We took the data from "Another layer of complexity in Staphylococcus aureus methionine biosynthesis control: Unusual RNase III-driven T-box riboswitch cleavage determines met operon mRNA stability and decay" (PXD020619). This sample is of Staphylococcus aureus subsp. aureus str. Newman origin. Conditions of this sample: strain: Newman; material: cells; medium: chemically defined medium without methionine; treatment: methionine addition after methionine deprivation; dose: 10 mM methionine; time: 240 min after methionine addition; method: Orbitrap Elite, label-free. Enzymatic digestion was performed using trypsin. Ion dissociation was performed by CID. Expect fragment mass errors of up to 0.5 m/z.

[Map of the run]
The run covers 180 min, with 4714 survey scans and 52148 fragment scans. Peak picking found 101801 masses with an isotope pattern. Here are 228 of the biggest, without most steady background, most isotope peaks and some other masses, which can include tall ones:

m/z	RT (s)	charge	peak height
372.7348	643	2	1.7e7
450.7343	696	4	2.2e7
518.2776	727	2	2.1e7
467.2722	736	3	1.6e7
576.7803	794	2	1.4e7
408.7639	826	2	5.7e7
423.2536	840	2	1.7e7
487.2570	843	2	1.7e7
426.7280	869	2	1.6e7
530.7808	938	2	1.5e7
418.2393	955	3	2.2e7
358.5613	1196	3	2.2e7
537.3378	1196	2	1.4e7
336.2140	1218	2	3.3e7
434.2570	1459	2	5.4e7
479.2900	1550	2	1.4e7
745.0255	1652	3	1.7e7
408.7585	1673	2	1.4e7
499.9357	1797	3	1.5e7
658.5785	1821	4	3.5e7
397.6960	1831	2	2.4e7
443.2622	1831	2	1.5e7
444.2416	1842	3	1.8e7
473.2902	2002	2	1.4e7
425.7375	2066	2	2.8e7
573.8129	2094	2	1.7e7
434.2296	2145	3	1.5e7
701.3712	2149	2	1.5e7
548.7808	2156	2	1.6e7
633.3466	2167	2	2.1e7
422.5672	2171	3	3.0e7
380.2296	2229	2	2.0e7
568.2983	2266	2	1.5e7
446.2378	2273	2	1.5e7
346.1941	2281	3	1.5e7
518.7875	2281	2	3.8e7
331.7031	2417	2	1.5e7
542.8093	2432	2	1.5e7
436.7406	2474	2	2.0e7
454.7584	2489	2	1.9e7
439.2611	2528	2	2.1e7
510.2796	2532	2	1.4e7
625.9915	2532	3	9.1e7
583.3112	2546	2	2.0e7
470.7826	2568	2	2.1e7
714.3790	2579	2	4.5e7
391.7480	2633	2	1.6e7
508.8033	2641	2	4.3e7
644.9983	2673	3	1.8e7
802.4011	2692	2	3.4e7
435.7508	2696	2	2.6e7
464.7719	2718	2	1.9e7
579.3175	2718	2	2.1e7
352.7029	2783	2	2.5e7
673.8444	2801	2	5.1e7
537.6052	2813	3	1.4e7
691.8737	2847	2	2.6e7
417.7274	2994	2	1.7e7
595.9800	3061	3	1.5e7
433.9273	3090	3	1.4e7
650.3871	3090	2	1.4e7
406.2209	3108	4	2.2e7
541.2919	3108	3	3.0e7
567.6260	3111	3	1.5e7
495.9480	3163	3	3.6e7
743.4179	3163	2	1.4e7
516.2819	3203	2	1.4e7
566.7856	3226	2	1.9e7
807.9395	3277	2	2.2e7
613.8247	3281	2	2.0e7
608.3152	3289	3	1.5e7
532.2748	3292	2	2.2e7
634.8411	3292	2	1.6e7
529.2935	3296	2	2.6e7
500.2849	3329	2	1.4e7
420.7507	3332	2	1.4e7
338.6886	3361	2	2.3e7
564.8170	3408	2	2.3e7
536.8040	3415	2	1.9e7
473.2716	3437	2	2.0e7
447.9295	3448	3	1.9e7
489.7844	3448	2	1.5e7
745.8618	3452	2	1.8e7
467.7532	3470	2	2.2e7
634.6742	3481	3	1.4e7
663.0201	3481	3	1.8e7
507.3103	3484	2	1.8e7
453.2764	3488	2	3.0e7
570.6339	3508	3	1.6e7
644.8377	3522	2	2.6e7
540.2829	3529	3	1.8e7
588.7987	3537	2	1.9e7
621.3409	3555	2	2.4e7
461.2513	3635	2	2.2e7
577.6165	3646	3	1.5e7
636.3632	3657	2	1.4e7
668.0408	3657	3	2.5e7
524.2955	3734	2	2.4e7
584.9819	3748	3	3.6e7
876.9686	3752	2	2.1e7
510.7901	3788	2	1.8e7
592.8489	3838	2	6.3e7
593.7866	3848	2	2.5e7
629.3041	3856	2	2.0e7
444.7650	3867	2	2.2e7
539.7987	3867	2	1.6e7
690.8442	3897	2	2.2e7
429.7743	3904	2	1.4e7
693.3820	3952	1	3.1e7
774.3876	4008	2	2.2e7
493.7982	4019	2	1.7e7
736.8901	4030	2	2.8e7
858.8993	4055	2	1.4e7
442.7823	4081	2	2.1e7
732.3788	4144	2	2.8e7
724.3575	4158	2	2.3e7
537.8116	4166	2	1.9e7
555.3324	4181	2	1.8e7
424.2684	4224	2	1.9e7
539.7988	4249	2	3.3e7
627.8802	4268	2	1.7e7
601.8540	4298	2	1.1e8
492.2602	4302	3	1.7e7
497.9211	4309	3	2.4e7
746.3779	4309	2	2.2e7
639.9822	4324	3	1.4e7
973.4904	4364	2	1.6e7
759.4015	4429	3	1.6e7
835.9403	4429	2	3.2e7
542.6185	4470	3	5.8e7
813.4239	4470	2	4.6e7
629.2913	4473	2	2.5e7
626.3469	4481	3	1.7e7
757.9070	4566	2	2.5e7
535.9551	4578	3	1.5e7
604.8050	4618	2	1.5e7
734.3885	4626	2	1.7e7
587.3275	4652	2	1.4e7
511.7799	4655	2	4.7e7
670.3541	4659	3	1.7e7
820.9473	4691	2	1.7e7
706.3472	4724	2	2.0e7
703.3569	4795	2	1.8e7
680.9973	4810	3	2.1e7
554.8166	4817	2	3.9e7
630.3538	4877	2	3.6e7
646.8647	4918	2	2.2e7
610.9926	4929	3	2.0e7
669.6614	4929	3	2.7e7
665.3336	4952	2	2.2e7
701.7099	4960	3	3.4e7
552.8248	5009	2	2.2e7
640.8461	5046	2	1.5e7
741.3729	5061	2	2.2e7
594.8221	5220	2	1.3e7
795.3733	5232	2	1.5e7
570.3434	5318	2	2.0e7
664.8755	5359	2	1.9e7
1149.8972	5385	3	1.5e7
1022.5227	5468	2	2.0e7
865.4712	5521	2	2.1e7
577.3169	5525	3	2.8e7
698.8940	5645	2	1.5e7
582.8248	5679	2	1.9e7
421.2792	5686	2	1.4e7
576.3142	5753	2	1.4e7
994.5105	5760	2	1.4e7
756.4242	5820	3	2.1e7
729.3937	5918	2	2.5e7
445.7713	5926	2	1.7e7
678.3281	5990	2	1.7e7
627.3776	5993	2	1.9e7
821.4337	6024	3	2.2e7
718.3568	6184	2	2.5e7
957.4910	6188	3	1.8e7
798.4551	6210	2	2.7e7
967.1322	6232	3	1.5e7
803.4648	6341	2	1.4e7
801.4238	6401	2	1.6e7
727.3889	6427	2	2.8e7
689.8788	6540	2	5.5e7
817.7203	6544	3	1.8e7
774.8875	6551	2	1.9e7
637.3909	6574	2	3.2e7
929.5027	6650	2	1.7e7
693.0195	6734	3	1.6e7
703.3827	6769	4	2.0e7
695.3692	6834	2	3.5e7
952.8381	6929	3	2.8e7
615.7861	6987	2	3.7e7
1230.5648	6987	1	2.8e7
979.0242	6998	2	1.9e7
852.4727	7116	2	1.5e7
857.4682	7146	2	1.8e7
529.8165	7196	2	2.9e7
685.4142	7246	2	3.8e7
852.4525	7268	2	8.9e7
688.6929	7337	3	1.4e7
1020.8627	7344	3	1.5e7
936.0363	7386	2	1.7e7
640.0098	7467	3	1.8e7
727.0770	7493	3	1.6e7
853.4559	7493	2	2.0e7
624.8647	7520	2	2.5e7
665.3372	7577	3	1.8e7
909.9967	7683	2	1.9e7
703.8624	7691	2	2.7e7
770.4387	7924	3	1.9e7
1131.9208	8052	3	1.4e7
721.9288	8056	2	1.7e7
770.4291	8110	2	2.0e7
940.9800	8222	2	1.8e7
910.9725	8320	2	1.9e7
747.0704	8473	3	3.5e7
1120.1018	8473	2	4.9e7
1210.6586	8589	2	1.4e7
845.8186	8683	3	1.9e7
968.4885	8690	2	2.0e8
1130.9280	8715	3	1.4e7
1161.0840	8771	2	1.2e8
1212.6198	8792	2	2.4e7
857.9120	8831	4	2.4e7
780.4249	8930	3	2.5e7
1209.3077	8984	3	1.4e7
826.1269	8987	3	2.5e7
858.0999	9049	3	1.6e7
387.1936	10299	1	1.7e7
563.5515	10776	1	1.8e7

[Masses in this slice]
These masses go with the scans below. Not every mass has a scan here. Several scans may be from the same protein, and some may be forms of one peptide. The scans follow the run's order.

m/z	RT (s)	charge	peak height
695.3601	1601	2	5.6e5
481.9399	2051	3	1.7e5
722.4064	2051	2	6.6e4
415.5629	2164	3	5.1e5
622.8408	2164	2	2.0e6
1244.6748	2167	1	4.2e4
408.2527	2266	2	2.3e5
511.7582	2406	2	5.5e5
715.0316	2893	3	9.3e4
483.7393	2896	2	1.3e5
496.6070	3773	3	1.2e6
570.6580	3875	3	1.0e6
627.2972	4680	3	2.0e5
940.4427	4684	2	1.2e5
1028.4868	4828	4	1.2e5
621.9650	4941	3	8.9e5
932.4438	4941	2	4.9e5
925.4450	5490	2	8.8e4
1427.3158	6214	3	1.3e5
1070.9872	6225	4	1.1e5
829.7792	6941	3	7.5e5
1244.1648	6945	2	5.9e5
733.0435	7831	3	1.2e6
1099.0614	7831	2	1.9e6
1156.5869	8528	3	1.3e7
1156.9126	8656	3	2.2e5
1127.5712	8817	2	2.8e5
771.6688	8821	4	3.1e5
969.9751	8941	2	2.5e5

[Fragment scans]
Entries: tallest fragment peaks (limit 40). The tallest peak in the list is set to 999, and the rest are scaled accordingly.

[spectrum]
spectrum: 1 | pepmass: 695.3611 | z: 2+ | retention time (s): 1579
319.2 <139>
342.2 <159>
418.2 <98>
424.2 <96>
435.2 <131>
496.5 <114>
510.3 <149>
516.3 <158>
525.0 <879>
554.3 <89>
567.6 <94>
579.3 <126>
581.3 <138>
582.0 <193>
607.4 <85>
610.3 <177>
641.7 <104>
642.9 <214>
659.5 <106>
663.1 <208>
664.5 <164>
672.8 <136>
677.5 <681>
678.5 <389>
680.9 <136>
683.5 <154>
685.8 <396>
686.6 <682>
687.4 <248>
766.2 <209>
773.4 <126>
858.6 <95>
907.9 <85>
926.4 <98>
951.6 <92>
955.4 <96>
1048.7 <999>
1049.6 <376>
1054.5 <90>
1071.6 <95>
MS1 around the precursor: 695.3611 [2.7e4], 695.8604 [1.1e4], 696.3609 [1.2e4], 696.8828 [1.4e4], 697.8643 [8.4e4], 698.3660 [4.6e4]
Matched peaks:
319.2  y(3) +ATK
418.2  y(4) +V
581.3  y(5) +Y
951.6  y(9)
1048.7  y(10) +P
525.0  y(10)^2
582.0  y(11)^2 +N
610.3  y(12)^2 +G
342.2  b(4)
1071.6  b(11)
955.4  b(10)-NH3
1054.5  b(11)-NH3
686.6  parent-H2O^2
1049.6  y(10) 13C
Candidates:
1. AVGNPGQANYVATK | 99%
Protein: 3-oxoacyl-[acyl-carrier-protein] reductase FabG (fabG, P0A0H9)

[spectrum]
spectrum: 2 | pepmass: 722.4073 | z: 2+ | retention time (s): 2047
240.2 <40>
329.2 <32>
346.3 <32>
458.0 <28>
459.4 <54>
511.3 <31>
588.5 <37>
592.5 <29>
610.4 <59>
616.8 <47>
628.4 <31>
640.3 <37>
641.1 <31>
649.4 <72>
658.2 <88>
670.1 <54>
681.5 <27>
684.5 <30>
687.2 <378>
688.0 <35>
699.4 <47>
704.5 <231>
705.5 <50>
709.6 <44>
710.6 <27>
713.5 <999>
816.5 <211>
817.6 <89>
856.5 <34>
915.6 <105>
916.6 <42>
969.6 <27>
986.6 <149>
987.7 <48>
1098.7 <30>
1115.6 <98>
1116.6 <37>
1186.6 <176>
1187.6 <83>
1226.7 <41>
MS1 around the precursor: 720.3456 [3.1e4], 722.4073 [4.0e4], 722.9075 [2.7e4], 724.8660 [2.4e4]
Matched peaks:
346.3  y(3) +KAK
459.4  y(4) +I
588.5  y(5) +E
816.5  y(7) +VE
915.6  y(8) +V
986.6  y(9) +A
1115.6  y(10) +E
1186.6  y(11) +A
658.2  y(12)^2 +K
329.2  b(3) +EKA
628.4  b(6) +EAV
856.5  b(8) +VE
1226.7  b(11) +EIK
969.6  y(9)-NH3
240.2  b(2)-H2O
511.3  b(5)-H2O
610.4  b(6)-H2O
713.5  parent-H2O^2
817.6  y(7) 13C
916.6  y(8) 13C
987.7  y(9) 13C
1116.6  y(10) 13C
1187.6  y(11) 13C
Candidates:
1. EKAEAVVEEIKAK | 99%
Protein: 3-oxoacyl-[acyl-carrier-protein] reductase FabG (fabG, P0A0H9)

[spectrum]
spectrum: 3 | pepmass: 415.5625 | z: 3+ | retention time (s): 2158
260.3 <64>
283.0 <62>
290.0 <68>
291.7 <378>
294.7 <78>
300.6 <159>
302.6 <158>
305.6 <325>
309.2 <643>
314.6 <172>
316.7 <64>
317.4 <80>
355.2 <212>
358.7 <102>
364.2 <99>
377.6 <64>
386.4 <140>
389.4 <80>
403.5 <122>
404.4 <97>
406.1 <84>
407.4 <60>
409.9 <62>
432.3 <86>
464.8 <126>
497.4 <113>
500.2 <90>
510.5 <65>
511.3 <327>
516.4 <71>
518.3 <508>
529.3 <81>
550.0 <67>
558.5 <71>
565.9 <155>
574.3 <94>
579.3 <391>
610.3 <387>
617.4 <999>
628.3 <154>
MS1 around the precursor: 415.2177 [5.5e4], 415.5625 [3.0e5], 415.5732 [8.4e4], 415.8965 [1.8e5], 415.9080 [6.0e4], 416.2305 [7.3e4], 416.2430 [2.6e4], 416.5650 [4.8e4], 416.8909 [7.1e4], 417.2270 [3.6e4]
Against scan 2, this peptide measures about 199.13 Da lighter. The peaks in common include that scan's b(6). Moved by the same mass, divided by the ion's charge: scan 2's y(4) to 260.3 (y(2) here), y(5) to 389.4 (y(3) here), y(7) to 617.4 (y(5) here), y(12)^2 to 558.5 (y(10)^2 here).
Matched peaks:
260.3  y(2) +IK
389.4  y(3) +E
518.3  y(4) +E
617.4  y(5) +V
309.2  y(5)^2
358.7  y(6)^2 +V
558.5  y(10)^2
529.3  b(5)
628.3  b(6) +V
314.6  b(6)^2
364.2  b(7)^2 +V
500.2  y(4)-H2O
355.2  b(7)-H2O^2
Candidates:
1. EKAEAVVEEIK | 99%
Protein: 3-oxoacyl-[acyl-carrier-protein] reductase FabG (fabG, P0A0H9)

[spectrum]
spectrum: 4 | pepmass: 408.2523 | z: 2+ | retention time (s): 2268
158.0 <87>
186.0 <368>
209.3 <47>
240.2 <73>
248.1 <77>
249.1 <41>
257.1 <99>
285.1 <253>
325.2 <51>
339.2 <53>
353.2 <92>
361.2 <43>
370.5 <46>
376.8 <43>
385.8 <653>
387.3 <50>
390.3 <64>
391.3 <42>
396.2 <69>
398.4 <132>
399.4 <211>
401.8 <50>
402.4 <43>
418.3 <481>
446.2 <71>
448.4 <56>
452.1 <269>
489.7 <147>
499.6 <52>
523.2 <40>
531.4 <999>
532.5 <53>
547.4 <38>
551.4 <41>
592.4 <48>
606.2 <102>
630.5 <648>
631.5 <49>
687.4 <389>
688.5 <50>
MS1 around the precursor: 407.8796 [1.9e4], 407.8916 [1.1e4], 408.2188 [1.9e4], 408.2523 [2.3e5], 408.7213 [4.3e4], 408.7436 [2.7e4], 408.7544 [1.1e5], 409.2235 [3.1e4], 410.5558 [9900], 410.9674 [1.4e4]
Matched peaks:
248.1  y(2) +TK
361.2  y(3) +L
418.3  y(4) +G
531.4  y(5) +I
630.5  y(6) +V
687.4  y(7) +G
186.0  b(2) +[Carbamidomethyl]-AG
285.1  b(3) +V
398.4  b(4) +I
158.0  a(2)
257.1  a(3)
399.4  parent-H2O^2
532.5  y(5) 13C
631.5  y(6) 13C
688.5  y(7) 13C
Candidates:
1. [Carbamidomethyl]-AGVIGLTK | 80%
Protein: 3-oxoacyl-[acyl-carrier-protein] reductase FabG (fabG, P0A0H9), if the peptide is right

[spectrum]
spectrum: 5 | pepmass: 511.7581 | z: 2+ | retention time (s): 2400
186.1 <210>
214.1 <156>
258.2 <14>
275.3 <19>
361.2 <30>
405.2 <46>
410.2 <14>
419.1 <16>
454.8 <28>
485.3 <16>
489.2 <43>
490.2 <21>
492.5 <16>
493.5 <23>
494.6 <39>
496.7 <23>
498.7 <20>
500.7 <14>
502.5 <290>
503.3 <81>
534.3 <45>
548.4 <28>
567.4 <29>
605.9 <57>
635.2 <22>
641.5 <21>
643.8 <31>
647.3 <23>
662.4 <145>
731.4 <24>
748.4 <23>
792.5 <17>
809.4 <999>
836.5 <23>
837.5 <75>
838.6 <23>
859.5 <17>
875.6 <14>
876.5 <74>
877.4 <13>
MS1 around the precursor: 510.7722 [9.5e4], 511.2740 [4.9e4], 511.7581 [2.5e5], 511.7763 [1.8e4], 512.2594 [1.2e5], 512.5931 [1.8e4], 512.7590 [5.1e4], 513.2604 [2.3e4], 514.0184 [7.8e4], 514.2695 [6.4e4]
Matched peaks:
548.4  y(4)
662.4  y(5) +N
809.4  y(6) +F
405.2  y(6)^2
454.8  y(7)^2 +V
214.1  b(2) +[Carbamidomethyl]-GV
361.2  b(3) +F
635.2  b(5) +NC[Carbamidomethyl]
748.4  b(6) +I
876.5  b(7) +Q
731.4  b(6)-NH3
186.1  a(2)
502.5  parent-H2O^2
877.4  b(7) 13C
Candidates:
1. [Carbamidomethyl]-GVFNC[Carbamidomethyl]IQK | 80%
Protein: 3-oxoacyl-[acyl-carrier-protein] reductase FabG (fabG, P0A0H9), if the peptide is right

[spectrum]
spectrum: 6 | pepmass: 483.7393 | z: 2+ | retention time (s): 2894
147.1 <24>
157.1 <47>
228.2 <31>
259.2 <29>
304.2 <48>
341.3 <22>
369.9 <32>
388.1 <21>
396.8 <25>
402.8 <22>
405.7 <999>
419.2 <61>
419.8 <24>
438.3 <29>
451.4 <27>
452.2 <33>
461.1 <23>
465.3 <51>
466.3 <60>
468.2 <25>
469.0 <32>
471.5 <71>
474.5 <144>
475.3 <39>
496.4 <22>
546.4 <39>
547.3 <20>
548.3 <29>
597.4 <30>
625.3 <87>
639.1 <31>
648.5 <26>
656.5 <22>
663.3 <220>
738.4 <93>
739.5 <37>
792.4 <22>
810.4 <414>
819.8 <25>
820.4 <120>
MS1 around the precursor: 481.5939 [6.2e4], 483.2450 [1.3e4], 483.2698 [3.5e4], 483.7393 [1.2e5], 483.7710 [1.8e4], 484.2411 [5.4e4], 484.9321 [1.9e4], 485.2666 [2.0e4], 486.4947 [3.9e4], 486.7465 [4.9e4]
Matched peaks:
147.1  y(1) +K
548.3  y(4) +C[Carbamidomethyl]IQ
663.3  y(5) +N[Deamidated]
810.4  y(6) +F
405.7  y(6)^2
157.1  b(2) +GV
304.2  b(3) +F
419.2  b(4) +N[Deamidated]
820.4  b(7) +C[Carbamidomethyl]IQ
474.5  parent-H2O^2
Candidates:
1. GVFN[Deamidated]C[Carbamidomethyl]IQK | 99%
Protein: 3-oxoacyl-[acyl-carrier-protein] reductase FabG (fabG, P0A0H9)

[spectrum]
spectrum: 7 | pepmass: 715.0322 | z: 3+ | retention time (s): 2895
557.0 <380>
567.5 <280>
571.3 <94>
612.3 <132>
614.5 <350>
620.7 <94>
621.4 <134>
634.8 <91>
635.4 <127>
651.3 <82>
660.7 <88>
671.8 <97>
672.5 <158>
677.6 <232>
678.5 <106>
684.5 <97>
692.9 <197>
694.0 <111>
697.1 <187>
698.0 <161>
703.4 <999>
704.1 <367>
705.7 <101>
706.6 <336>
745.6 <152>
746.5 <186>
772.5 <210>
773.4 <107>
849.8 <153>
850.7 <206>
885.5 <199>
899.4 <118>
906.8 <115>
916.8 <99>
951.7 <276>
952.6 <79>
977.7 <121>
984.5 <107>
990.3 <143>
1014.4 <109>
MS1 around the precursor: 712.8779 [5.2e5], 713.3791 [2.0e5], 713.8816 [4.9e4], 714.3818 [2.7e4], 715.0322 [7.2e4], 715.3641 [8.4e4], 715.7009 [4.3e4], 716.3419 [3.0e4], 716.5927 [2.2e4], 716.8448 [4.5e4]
Matched peaks:
635.4  y(5)
772.5  y(6) +H
885.5  y(7) +I
984.5  y(8) +V
557.0  y(9)^2 +K
614.5  y(10)^2 +D
850.7  y(14)^2
951.7  y(16)^2 +SD
773.4  y(6) 13C
Candidates:
1. QLSDNKDDDKVIHLNNFK | 99%
Protein: Uncharacterized protein (NWMN_2456, A0A0H3KAN4)

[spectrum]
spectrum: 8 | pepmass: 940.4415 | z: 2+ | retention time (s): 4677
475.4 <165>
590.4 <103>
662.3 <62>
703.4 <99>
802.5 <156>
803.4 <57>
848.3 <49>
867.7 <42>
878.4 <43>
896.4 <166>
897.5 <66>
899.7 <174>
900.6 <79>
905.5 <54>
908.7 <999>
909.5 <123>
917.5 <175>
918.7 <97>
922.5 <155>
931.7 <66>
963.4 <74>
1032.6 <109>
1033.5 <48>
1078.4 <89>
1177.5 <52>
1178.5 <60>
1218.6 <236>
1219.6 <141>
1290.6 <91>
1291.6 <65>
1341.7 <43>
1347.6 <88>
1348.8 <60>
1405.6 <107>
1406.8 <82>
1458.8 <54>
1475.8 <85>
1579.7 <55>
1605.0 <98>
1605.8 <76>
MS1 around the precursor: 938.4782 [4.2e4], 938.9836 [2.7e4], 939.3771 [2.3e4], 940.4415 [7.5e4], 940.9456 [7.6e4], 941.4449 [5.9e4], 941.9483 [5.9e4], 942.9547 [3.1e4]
Matched peaks:
475.4  y(4)
590.4  y(5) +D
703.4  y(6) +I
802.5  y(7) +V
917.5  y(8) +D
1032.6  y(9) +D
1218.6  y(10) +W
1347.6  y(11) +E
1475.8  y(12) +Q
1605.0  y(13) +E
662.3  b(5)
848.3  b(6) +W
963.4  b(7) +D
1078.4  b(8) +D
1177.5  b(9) +V
1290.6  b(10) +I
1405.6  b(11) +D
1458.8  y(12)-NH3
931.7  parent-H2O^2
803.4  y(7) 13C
918.7  y(8) 13C
1033.5  y(9) 13C
1219.6  y(10) 13C
1291.6  b(10) 13C
1348.8  y(11) 13C
1406.8  b(11) 13C
1605.8  y(13) 13C
Candidates:
1. M[Oxidation]KEQEWDDVIDTNLK | 99%
Protein: 3-oxoacyl-[acyl-carrier-protein] reductase FabG (fabG, P0A0H9)

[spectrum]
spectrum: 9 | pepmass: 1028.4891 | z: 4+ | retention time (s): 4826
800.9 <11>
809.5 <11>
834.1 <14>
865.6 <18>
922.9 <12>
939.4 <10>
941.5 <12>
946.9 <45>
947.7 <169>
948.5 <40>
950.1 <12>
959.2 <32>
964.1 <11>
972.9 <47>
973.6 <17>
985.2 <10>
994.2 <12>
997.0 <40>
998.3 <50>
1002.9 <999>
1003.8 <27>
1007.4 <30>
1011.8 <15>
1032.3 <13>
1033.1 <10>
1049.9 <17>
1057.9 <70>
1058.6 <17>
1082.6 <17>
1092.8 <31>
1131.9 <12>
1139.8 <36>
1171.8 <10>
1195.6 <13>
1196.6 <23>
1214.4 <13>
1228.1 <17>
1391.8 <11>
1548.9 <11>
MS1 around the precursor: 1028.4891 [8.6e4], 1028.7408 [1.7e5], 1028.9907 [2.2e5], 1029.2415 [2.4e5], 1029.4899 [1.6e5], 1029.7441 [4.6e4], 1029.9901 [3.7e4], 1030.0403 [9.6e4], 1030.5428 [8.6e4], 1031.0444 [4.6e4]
Matched peaks: none
Candidates: no confident match

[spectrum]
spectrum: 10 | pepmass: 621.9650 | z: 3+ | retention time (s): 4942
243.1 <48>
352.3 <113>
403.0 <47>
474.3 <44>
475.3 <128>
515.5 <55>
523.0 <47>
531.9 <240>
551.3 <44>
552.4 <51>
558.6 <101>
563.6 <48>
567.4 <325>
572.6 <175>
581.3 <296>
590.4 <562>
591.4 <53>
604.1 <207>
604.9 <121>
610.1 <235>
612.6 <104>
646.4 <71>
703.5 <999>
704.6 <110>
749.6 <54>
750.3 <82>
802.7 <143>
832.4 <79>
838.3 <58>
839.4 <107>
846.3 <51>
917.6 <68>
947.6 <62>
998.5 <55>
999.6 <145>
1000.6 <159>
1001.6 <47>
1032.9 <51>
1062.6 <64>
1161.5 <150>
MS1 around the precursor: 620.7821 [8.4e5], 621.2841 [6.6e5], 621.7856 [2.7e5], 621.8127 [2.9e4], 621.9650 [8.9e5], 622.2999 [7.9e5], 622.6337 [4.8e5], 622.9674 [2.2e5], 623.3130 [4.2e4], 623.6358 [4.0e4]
Relative to scan 8, the neutral mass is about 16.00 Da lighter. Recurring here: that scan's y(4), y(5), y(6) and y(8). Moved by the same mass: scan 8's b(5) to 646.4, b(6) to 832.4, b(7) to 947.6, b(8) to 1062.6, b(9) to 1161.5.
Matched peaks:
475.3  y(4)
590.4  y(5) +D
703.5  y(6) +I
352.3  y(6)^2
917.6  y(8) +DV
610.1  y(10)^2 +WD
646.4  b(5)
832.4  b(6) +W
947.6  b(7) +D
474.3  b(7)^2
1062.6  b(8) +D
531.9  b(8)^2
1161.5  b(9) +V
581.3  b(9)^2
523.0  b(8)-H2O^2
591.4  y(5) 13C
704.6  y(6) 13C
Candidates:
1. MKEQEWDDVIDTNLK | 99%
Protein: 3-oxoacyl-[acyl-carrier-protein] reductase FabG (fabG, P0A0H9)

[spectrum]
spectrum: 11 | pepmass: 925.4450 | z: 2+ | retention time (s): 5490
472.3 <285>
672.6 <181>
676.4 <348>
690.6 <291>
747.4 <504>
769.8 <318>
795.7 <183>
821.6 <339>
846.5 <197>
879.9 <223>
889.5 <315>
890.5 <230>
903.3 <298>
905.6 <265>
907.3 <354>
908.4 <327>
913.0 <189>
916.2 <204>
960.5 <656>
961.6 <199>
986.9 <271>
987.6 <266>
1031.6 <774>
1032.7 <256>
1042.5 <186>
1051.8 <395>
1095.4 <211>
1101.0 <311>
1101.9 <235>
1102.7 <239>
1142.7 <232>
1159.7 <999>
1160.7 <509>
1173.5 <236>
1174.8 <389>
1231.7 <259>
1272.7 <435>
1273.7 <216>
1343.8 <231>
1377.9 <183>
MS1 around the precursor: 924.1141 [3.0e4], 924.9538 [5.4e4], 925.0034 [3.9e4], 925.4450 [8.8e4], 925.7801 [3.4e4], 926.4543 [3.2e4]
Matched peaks:
676.4  y(6)
747.4  y(7) +A
846.5  y(8) +V
960.5  y(9) +N
1031.6  y(10) +A
1159.7  y(11) +Q
1272.7  y(12) +I
1343.8  y(13) +A
672.6  y(13)^2
690.6  b(7)
889.5  b(9) +QA
1102.7  b(11) +NV
472.3  y(4)-H2O
1142.7  y(11)-NH3
916.2  parent-H2O^2
890.5  b(9) 13C
961.6  y(9) 13C
1032.7  y(10) 13C
1160.7  y(11) 13C
1273.7  y(12) 13C
Candidates:
1. GVDSFAIQANVADADEVK picked at isotope +1 | 75%
2. GVDSFAIQ[Deamidated]ANVADADEVK | 5%
Protein: 3-oxoacyl-[acyl-carrier-protein] reductase FabG (fabG, P0A0H9), if the peptide is right

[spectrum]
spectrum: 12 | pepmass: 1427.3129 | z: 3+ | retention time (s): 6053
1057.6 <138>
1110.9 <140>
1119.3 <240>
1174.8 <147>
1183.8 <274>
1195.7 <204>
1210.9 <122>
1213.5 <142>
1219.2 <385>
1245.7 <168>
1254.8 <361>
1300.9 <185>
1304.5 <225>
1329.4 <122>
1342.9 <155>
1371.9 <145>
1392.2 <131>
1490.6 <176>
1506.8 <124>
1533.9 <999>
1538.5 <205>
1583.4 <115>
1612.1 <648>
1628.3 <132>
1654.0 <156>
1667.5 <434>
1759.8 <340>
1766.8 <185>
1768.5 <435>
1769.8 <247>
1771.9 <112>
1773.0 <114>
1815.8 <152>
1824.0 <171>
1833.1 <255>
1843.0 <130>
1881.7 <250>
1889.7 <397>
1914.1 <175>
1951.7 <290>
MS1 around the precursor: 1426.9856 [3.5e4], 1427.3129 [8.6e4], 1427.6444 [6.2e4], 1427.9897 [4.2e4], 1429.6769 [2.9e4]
Matched peaks:
1538.5  y(13)
1654.0  y(14) +D
1766.8  y(15) +L
1119.3  y(19)^2
1183.8  y(20)^2 +E
1219.2  y(21)^2 +A
1254.8  y(22)^2 +A
1304.5  y(23)^2 +V
1490.6  y(26)^2 +DEE
1533.9  y(27)^2 +S
1612.1  y(29)^2 +GV
1768.5  y(32)^2 +GQQ
1889.7  y(34)^2 +LE
1057.6  b(10)
1213.5  b(12) +GV
1371.9  b(26)^2
1951.7  b(36)^2
1174.8  y(20)-H2O^2
1245.7  y(22)-H2O^2
1667.5  y(30)-H2O^2
1759.8  y(32)-H2O^2
1843.0  b(34)-H2O^2
1815.8  a(18)
Candidates:
1. MADAILEGQQGVSDEEVAAEQNIDLDEKEKSEETEATEE | 70%
2. MADAILEGQQGVSNEEVAAEQNIDLDEKEKSEETEATEE picked at isotope +1 | 20%
Protein: Small ribosomal subunit protein uS2 (rpsB, A6QGF6) (or a close relative), if the peptide is right

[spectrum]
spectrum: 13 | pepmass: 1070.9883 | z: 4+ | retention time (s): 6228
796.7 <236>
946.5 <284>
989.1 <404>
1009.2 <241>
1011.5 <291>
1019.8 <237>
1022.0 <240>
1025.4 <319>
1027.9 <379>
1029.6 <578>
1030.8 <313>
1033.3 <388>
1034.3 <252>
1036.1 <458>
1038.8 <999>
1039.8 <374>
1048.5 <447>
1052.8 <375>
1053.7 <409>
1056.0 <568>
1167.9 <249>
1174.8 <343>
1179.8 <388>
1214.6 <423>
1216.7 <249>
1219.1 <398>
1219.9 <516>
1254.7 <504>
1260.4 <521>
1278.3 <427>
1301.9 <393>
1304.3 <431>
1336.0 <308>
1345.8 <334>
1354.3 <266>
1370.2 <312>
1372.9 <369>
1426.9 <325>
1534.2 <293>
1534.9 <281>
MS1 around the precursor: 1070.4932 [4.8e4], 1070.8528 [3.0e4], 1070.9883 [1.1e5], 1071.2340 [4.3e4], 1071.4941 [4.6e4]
Matched peaks:
1219.1  y(21)^2
1254.7  y(22)^2 +A
1304.3  y(23)^2 +V
1534.2  y(27)^2
1179.8  y(32)^3
1260.4  y(34)^3 +LE
1301.9  b(36)^3
1216.7  y(33)-H2O^3
Candidates:
1. MADAILEGQQGVSDEEVAAEQNIDLDEKEKSEETEATEE picked at isotope +1 | 55%
Protein: Small ribosomal subunit protein uS2 (rpsB, A6QGF6) (or a close relative), if the peptide is right

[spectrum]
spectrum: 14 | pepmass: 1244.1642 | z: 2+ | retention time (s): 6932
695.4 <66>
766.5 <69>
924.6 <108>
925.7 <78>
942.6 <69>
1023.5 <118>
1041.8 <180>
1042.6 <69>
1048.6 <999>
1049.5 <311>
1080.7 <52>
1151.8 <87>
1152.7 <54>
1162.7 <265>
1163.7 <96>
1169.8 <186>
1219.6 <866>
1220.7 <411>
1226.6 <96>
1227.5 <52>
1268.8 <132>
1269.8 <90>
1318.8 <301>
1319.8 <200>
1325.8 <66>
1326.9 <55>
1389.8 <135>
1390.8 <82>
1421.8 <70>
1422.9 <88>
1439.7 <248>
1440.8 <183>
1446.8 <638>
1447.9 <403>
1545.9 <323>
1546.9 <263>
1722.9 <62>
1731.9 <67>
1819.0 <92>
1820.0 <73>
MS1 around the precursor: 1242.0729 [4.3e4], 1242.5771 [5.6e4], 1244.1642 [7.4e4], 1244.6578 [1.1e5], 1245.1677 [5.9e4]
Matched peaks:
766.5  y(7)
1048.6  y(10) +PGQ
1162.7  y(11) +N
1219.6  y(12) +G
1318.8  y(13) +V
1389.8  y(14) +A
1446.8  y(15) +G
1545.9  y(16) +V
1731.9  y(18) +SV
1819.0  y(19) +S
942.6  b(10)
1041.8  b(11) +V
1169.8  b(13) +GA
1268.8  b(14) +V
1325.8  b(15) +G
1439.7  b(16) +N
924.6  b(10)-H2O
1080.7  b(12)-H2O
1151.8  b(13)-H2O
1421.8  b(16)-H2O
1422.9  b(16)-NH3
1023.5  b(11)-H2O or y(21)^2
1042.6  b(11) 13C
1049.5  y(10) 13C
1163.7  y(11) 13C
1220.7  y(12) 13C
1269.8  b(14) 13C
1319.8  y(13) 13C
1326.9  b(15) 13C
1390.8  y(14) 13C
1440.8  b(16) 13C
1447.9  y(15) 13C
1546.9  y(16) 13C
1820.0  y(19) 13C
Candidates:
1. SGAIINLSSVVGAVGNPGQANYVATK | 90%
Protein: 3-oxoacyl-[acyl-carrier-protein] reductase FabG (fabG, P0A0H9)

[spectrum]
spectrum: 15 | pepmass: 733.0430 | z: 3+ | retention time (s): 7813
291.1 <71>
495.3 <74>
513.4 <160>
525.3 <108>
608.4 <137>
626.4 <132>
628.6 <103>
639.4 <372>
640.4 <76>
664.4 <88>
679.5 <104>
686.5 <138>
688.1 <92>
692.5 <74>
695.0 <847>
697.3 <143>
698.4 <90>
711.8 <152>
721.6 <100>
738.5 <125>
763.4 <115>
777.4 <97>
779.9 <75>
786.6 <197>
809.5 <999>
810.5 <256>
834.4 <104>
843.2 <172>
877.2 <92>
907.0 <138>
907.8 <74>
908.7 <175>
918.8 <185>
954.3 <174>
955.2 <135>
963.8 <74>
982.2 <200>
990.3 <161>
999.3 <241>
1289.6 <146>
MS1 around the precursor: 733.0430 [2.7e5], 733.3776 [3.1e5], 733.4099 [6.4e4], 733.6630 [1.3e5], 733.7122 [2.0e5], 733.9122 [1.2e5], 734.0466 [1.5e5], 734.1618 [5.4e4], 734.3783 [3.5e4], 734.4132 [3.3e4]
Matched peaks:
291.1  y(3) +GSK
525.3  y(5) +YA
639.4  y(6) +N
738.5  y(7) +V
809.5  y(8) +A
908.7  y(9) +V
686.5  y(13)^2
786.6  y(15)^2 +AE
843.2  y(16)^2 +L
907.0  y(17)^2 +Q
963.8  y(18)^2 +L
999.3  y(19)^2 +A
513.4  b(5)
626.4  b(6) +L
697.3  b(7) +A
1289.6  b(12)
695.0  b(13)^2 +V
779.9  b(15)^2 +AV
918.8  b(17)^2 +NY
954.3  b(18)^2 +A
777.4  y(15)-H2O^2
990.3  y(19)-H2O^2
495.3  b(5)-H2O
608.4  b(6)-H2O
679.5  b(7)-H2O
721.6  b(14)-H2O^2
640.4  y(6) 13C
810.5  y(8) 13C
Candidates:
1. SIALQLAEEGYNVAVNYAGSK | 99%
Protein: 3-oxoacyl-[acyl-carrier-protein] reductase FabG (fabG, P0A0H9)

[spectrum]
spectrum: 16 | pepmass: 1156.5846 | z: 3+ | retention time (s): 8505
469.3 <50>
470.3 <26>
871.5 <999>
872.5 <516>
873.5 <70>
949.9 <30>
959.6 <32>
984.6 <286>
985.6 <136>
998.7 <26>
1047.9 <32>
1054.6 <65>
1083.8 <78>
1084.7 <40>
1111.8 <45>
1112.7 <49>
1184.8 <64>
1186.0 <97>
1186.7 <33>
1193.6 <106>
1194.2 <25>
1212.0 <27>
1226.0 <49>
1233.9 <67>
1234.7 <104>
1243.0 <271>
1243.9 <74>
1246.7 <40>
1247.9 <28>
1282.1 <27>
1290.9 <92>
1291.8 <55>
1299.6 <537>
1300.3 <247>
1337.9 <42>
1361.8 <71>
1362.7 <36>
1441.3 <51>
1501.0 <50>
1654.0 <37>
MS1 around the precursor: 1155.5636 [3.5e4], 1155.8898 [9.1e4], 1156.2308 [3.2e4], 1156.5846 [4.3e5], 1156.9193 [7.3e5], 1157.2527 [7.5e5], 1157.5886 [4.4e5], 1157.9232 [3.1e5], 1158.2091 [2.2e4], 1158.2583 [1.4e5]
Matched peaks:
871.5  y(8)
984.6  y(9) +I
1083.8  y(10) +V
1246.7  y(11) +Y
1361.8  y(12) +D
469.3  b(4)
1047.9  b(10)
1111.8  b(20)^2
1243.0  b(22)^2 +YV
1299.6  b(23)^2 +I
872.5  y(8) 13C
985.6  y(9) 13C
1084.7  y(10) 13C
1247.9  y(11) 13C
1362.7  y(12) 13C
Candidates:
1. KLNIPIVGIVDTNC[Carbamidomethyl]DPDEIDYVIPANDDAIR | 60%
Protein: Small ribosomal subunit protein uS2 (rpsB, A6QGF6), if the peptide is right

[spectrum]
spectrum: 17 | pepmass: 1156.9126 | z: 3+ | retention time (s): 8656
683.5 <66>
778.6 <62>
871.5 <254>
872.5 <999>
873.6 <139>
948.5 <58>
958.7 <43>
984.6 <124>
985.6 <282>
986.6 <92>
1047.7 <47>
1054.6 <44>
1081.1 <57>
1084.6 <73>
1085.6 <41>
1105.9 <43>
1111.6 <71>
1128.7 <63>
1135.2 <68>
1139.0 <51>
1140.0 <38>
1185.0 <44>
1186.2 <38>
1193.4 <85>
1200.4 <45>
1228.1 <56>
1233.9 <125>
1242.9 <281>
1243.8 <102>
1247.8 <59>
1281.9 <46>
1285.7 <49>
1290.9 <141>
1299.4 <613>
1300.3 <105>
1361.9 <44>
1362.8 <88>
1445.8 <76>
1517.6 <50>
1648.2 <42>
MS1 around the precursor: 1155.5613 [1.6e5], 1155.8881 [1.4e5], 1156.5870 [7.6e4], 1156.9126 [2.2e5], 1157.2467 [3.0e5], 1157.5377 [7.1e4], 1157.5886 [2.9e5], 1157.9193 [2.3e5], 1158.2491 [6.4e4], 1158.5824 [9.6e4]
Matched peaks:
872.5  y(8)
985.6  y(9) +I
1084.6  y(10) +V
1247.8  y(11) +Y
1362.8  y(12) +D
778.6  b(7)
1047.7  b(10) +GIV
1111.6  b(20)^2
1193.4  b(21)^2 +Y
1242.9  b(22)^2 +V
1299.4  b(23)^2 +I
1648.2  b(30)^2
1233.9  b(22)-H2O^2
873.6  y(8) 13C
986.6  y(9) 13C
1085.6  y(10) 13C
Candidates:
1. KLNIPIVGIVDTNC[Carbamidomethyl]DPDEIDYVIPAN[Deamidated]DDAIR | 75%
Protein: Small ribosomal subunit protein uS2 (rpsB, A6QGF6), if the peptide is right

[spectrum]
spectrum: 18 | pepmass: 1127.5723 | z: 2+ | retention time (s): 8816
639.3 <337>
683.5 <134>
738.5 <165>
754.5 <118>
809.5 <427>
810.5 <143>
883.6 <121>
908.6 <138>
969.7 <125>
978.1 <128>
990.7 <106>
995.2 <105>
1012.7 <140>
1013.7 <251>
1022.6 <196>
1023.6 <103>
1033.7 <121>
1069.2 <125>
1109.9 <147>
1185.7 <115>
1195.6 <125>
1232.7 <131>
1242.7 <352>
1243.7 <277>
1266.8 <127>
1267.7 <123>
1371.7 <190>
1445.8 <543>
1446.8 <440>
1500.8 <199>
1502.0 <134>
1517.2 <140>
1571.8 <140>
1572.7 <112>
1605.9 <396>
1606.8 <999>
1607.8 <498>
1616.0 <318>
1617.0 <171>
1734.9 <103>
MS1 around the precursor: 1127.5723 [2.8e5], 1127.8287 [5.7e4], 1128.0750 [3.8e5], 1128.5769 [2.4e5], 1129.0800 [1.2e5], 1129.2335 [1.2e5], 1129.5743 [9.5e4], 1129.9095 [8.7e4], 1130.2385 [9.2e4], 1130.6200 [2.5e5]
Against scan 15, this peptide measures about 57.02 Da heavier. The peaks in common include that scan's y(6), y(7), y(8) and y(9). Shifted by that mass: scan 15's b(6) to 683.5, b(7) to 754.5.
Matched peaks:
639.3  y(6)
738.5  y(7) +V
809.5  y(8) +A
908.6  y(9) +V
1022.6  y(10) +N
1185.7  y(11) +Y
1242.7  y(12) +G
1371.7  y(13) +E
1500.8  y(14) +E
1571.8  y(15) +A
683.5  b(6)
754.5  b(7) +A
883.6  b(8) +E
1012.7  b(9) +E
1232.7  b(11) +GY
1445.8  b(13) +NV
1616.0  b(15) +AV
810.5  y(8) 13C
1023.6  y(10) 13C
1243.7  y(12) 13C
1446.8  b(13) 13C
1502.0  y(14) 13C
1572.7  y(15) 13C
1617.0  b(15) 13C
Candidates:
1. [Carbamidomethyl]-SIALQLAEEGYNVAVNYAGSK | 70%
Protein: 3-oxoacyl-[acyl-carrier-protein] reductase FabG (fabG, P0A0H9), if the peptide is right

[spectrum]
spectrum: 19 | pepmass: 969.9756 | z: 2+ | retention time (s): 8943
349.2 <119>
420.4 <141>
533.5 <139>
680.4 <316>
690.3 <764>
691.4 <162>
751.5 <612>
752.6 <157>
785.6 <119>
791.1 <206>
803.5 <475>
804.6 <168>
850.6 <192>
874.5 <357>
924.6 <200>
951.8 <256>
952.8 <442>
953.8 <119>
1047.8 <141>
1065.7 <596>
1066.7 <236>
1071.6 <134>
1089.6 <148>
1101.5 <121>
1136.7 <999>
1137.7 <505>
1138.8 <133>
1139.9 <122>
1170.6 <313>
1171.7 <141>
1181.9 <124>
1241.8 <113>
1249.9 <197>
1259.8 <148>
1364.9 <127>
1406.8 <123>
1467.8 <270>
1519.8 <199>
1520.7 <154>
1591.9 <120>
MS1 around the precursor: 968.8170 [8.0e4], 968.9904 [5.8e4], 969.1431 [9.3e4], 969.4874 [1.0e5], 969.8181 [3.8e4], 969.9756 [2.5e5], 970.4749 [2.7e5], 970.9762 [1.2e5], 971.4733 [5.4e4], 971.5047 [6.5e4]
Matched peaks:
349.2  y(3) +SDK
420.4  y(4) +A
533.5  y(5) +L
680.4  y(6) +F
751.5  y(7) +A
850.6  y(8) +V
1065.7  y(10) +NT
1136.7  y(11) +A
1249.9  y(12) +I
1364.9  y(13) +D
791.1  y(15)^2 +DT
690.3  b(6)
803.5  b(7) +I
874.5  b(8) +A
1089.6  b(10) +NT
1259.8  b(12) +VA
1406.8  b(13) +F
1519.8  b(14) +L
1071.6  b(10)-H2O
1170.6  b(11)-H2O
1241.8  b(12)-H2O
691.4  b(6) 13C
752.6  y(7) 13C
804.6  b(7) 13C
1066.7  y(10) 13C
1137.7  y(11) 13C
1171.7  b(11)-H2O 13C
1520.7  b(14) 13C
Candidates:
1. [Delta:H(2)C(2)]-FGQDTDIANTVAFLASDK | 85%
Protein: 3-oxoacyl-[acyl-carrier-protein] reductase FabG (fabG, P0A0H9)

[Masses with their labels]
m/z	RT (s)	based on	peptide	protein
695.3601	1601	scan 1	AVGNPGQANYVATK	fabG
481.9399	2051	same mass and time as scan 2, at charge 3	EKAEAVVEEIKAK	fabG
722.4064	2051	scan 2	EKAEAVVEEIKAK	fabG
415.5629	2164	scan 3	EKAEAVVEEIK	fabG
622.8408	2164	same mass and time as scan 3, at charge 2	EKAEAVVEEIK	fabG
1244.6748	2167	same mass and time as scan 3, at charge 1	EKAEAVVEEIK	fabG
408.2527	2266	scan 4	[Carbamidomethyl]-AGVIGLTK (uncertain)	fabG, if the peptide is right
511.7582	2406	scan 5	[Carbamidomethyl]-GVFNC[Carbamidomethyl]IQK (uncertain)	fabG, if the peptide is right
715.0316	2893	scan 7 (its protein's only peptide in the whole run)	QLSDNKDDDKVIHLNNFK	Uncharacterized protein (A0A0H3KAN4) (rests on one peptide)
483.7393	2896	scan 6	GVFN[Deamidated]C[Carbamidomethyl]IQK	fabG
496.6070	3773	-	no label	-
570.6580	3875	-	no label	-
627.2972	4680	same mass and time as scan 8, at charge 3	M[Oxidation]KEQEWDDVIDTNLK	fabG
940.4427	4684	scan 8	M[Oxidation]KEQEWDDVIDTNLK	fabG
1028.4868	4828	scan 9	no label	-
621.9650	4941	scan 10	MKEQEWDDVIDTNLK	fabG
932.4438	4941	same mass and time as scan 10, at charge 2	MKEQEWDDVIDTNLK	fabG
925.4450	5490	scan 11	GVDSFAIQANVADADEVK picked at isotope +1 (uncertain)	fabG, if the peptide is right
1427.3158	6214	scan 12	MADAILEGQQGVSDEEVAAEQNIDLDEKEKSEETEATEE (uncertain)	rpsB (or a close relative), if the peptide is right
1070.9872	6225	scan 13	MADAILEGQQGVSDEEVAAEQNIDLDEKEKSEETEATEE picked at isotope +1 (uncertain)	rpsB (or a close relative), if the peptide is right
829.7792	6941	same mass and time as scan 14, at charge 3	SGAIINLSSVVGAVGNPGQANYVATK	fabG
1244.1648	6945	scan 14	SGAIINLSSVVGAVGNPGQANYVATK	fabG
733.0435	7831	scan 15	SIALQLAEEGYNVAVNYAGSK	fabG
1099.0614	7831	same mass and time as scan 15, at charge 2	SIALQLAEEGYNVAVNYAGSK	fabG
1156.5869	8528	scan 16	KLNIPIVGIVDTNC[Carbamidomethyl]DPDEIDYVIPANDDAIR (uncertain)	rpsB, if the peptide is right
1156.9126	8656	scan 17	KLNIPIVGIVDTNC[Carbamidomethyl]DPDEIDYVIPAN[Deamidated]DDAIR (uncertain)	rpsB, if the peptide is right
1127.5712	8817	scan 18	[Carbamidomethyl]-SIALQLAEEGYNVAVNYAGSK (uncertain)	fabG, if the peptide is right
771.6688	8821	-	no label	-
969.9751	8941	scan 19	[Delta:H(2)C(2)]-FGQDTDIANTVAFLASDK	fabG

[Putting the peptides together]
- Scans 1, 2, 3, 6, 8, 10, 14, 15 and 19: 8 peptides of 3-oxoacyl-[acyl-carrier-protein] reductase FabG (fabG, P0A0H9). These scans cover residues 19-52, 101-123, 133-158 and 212-229 of its 246 residues. Scans 4, 5, 11 and 18 may belong here too.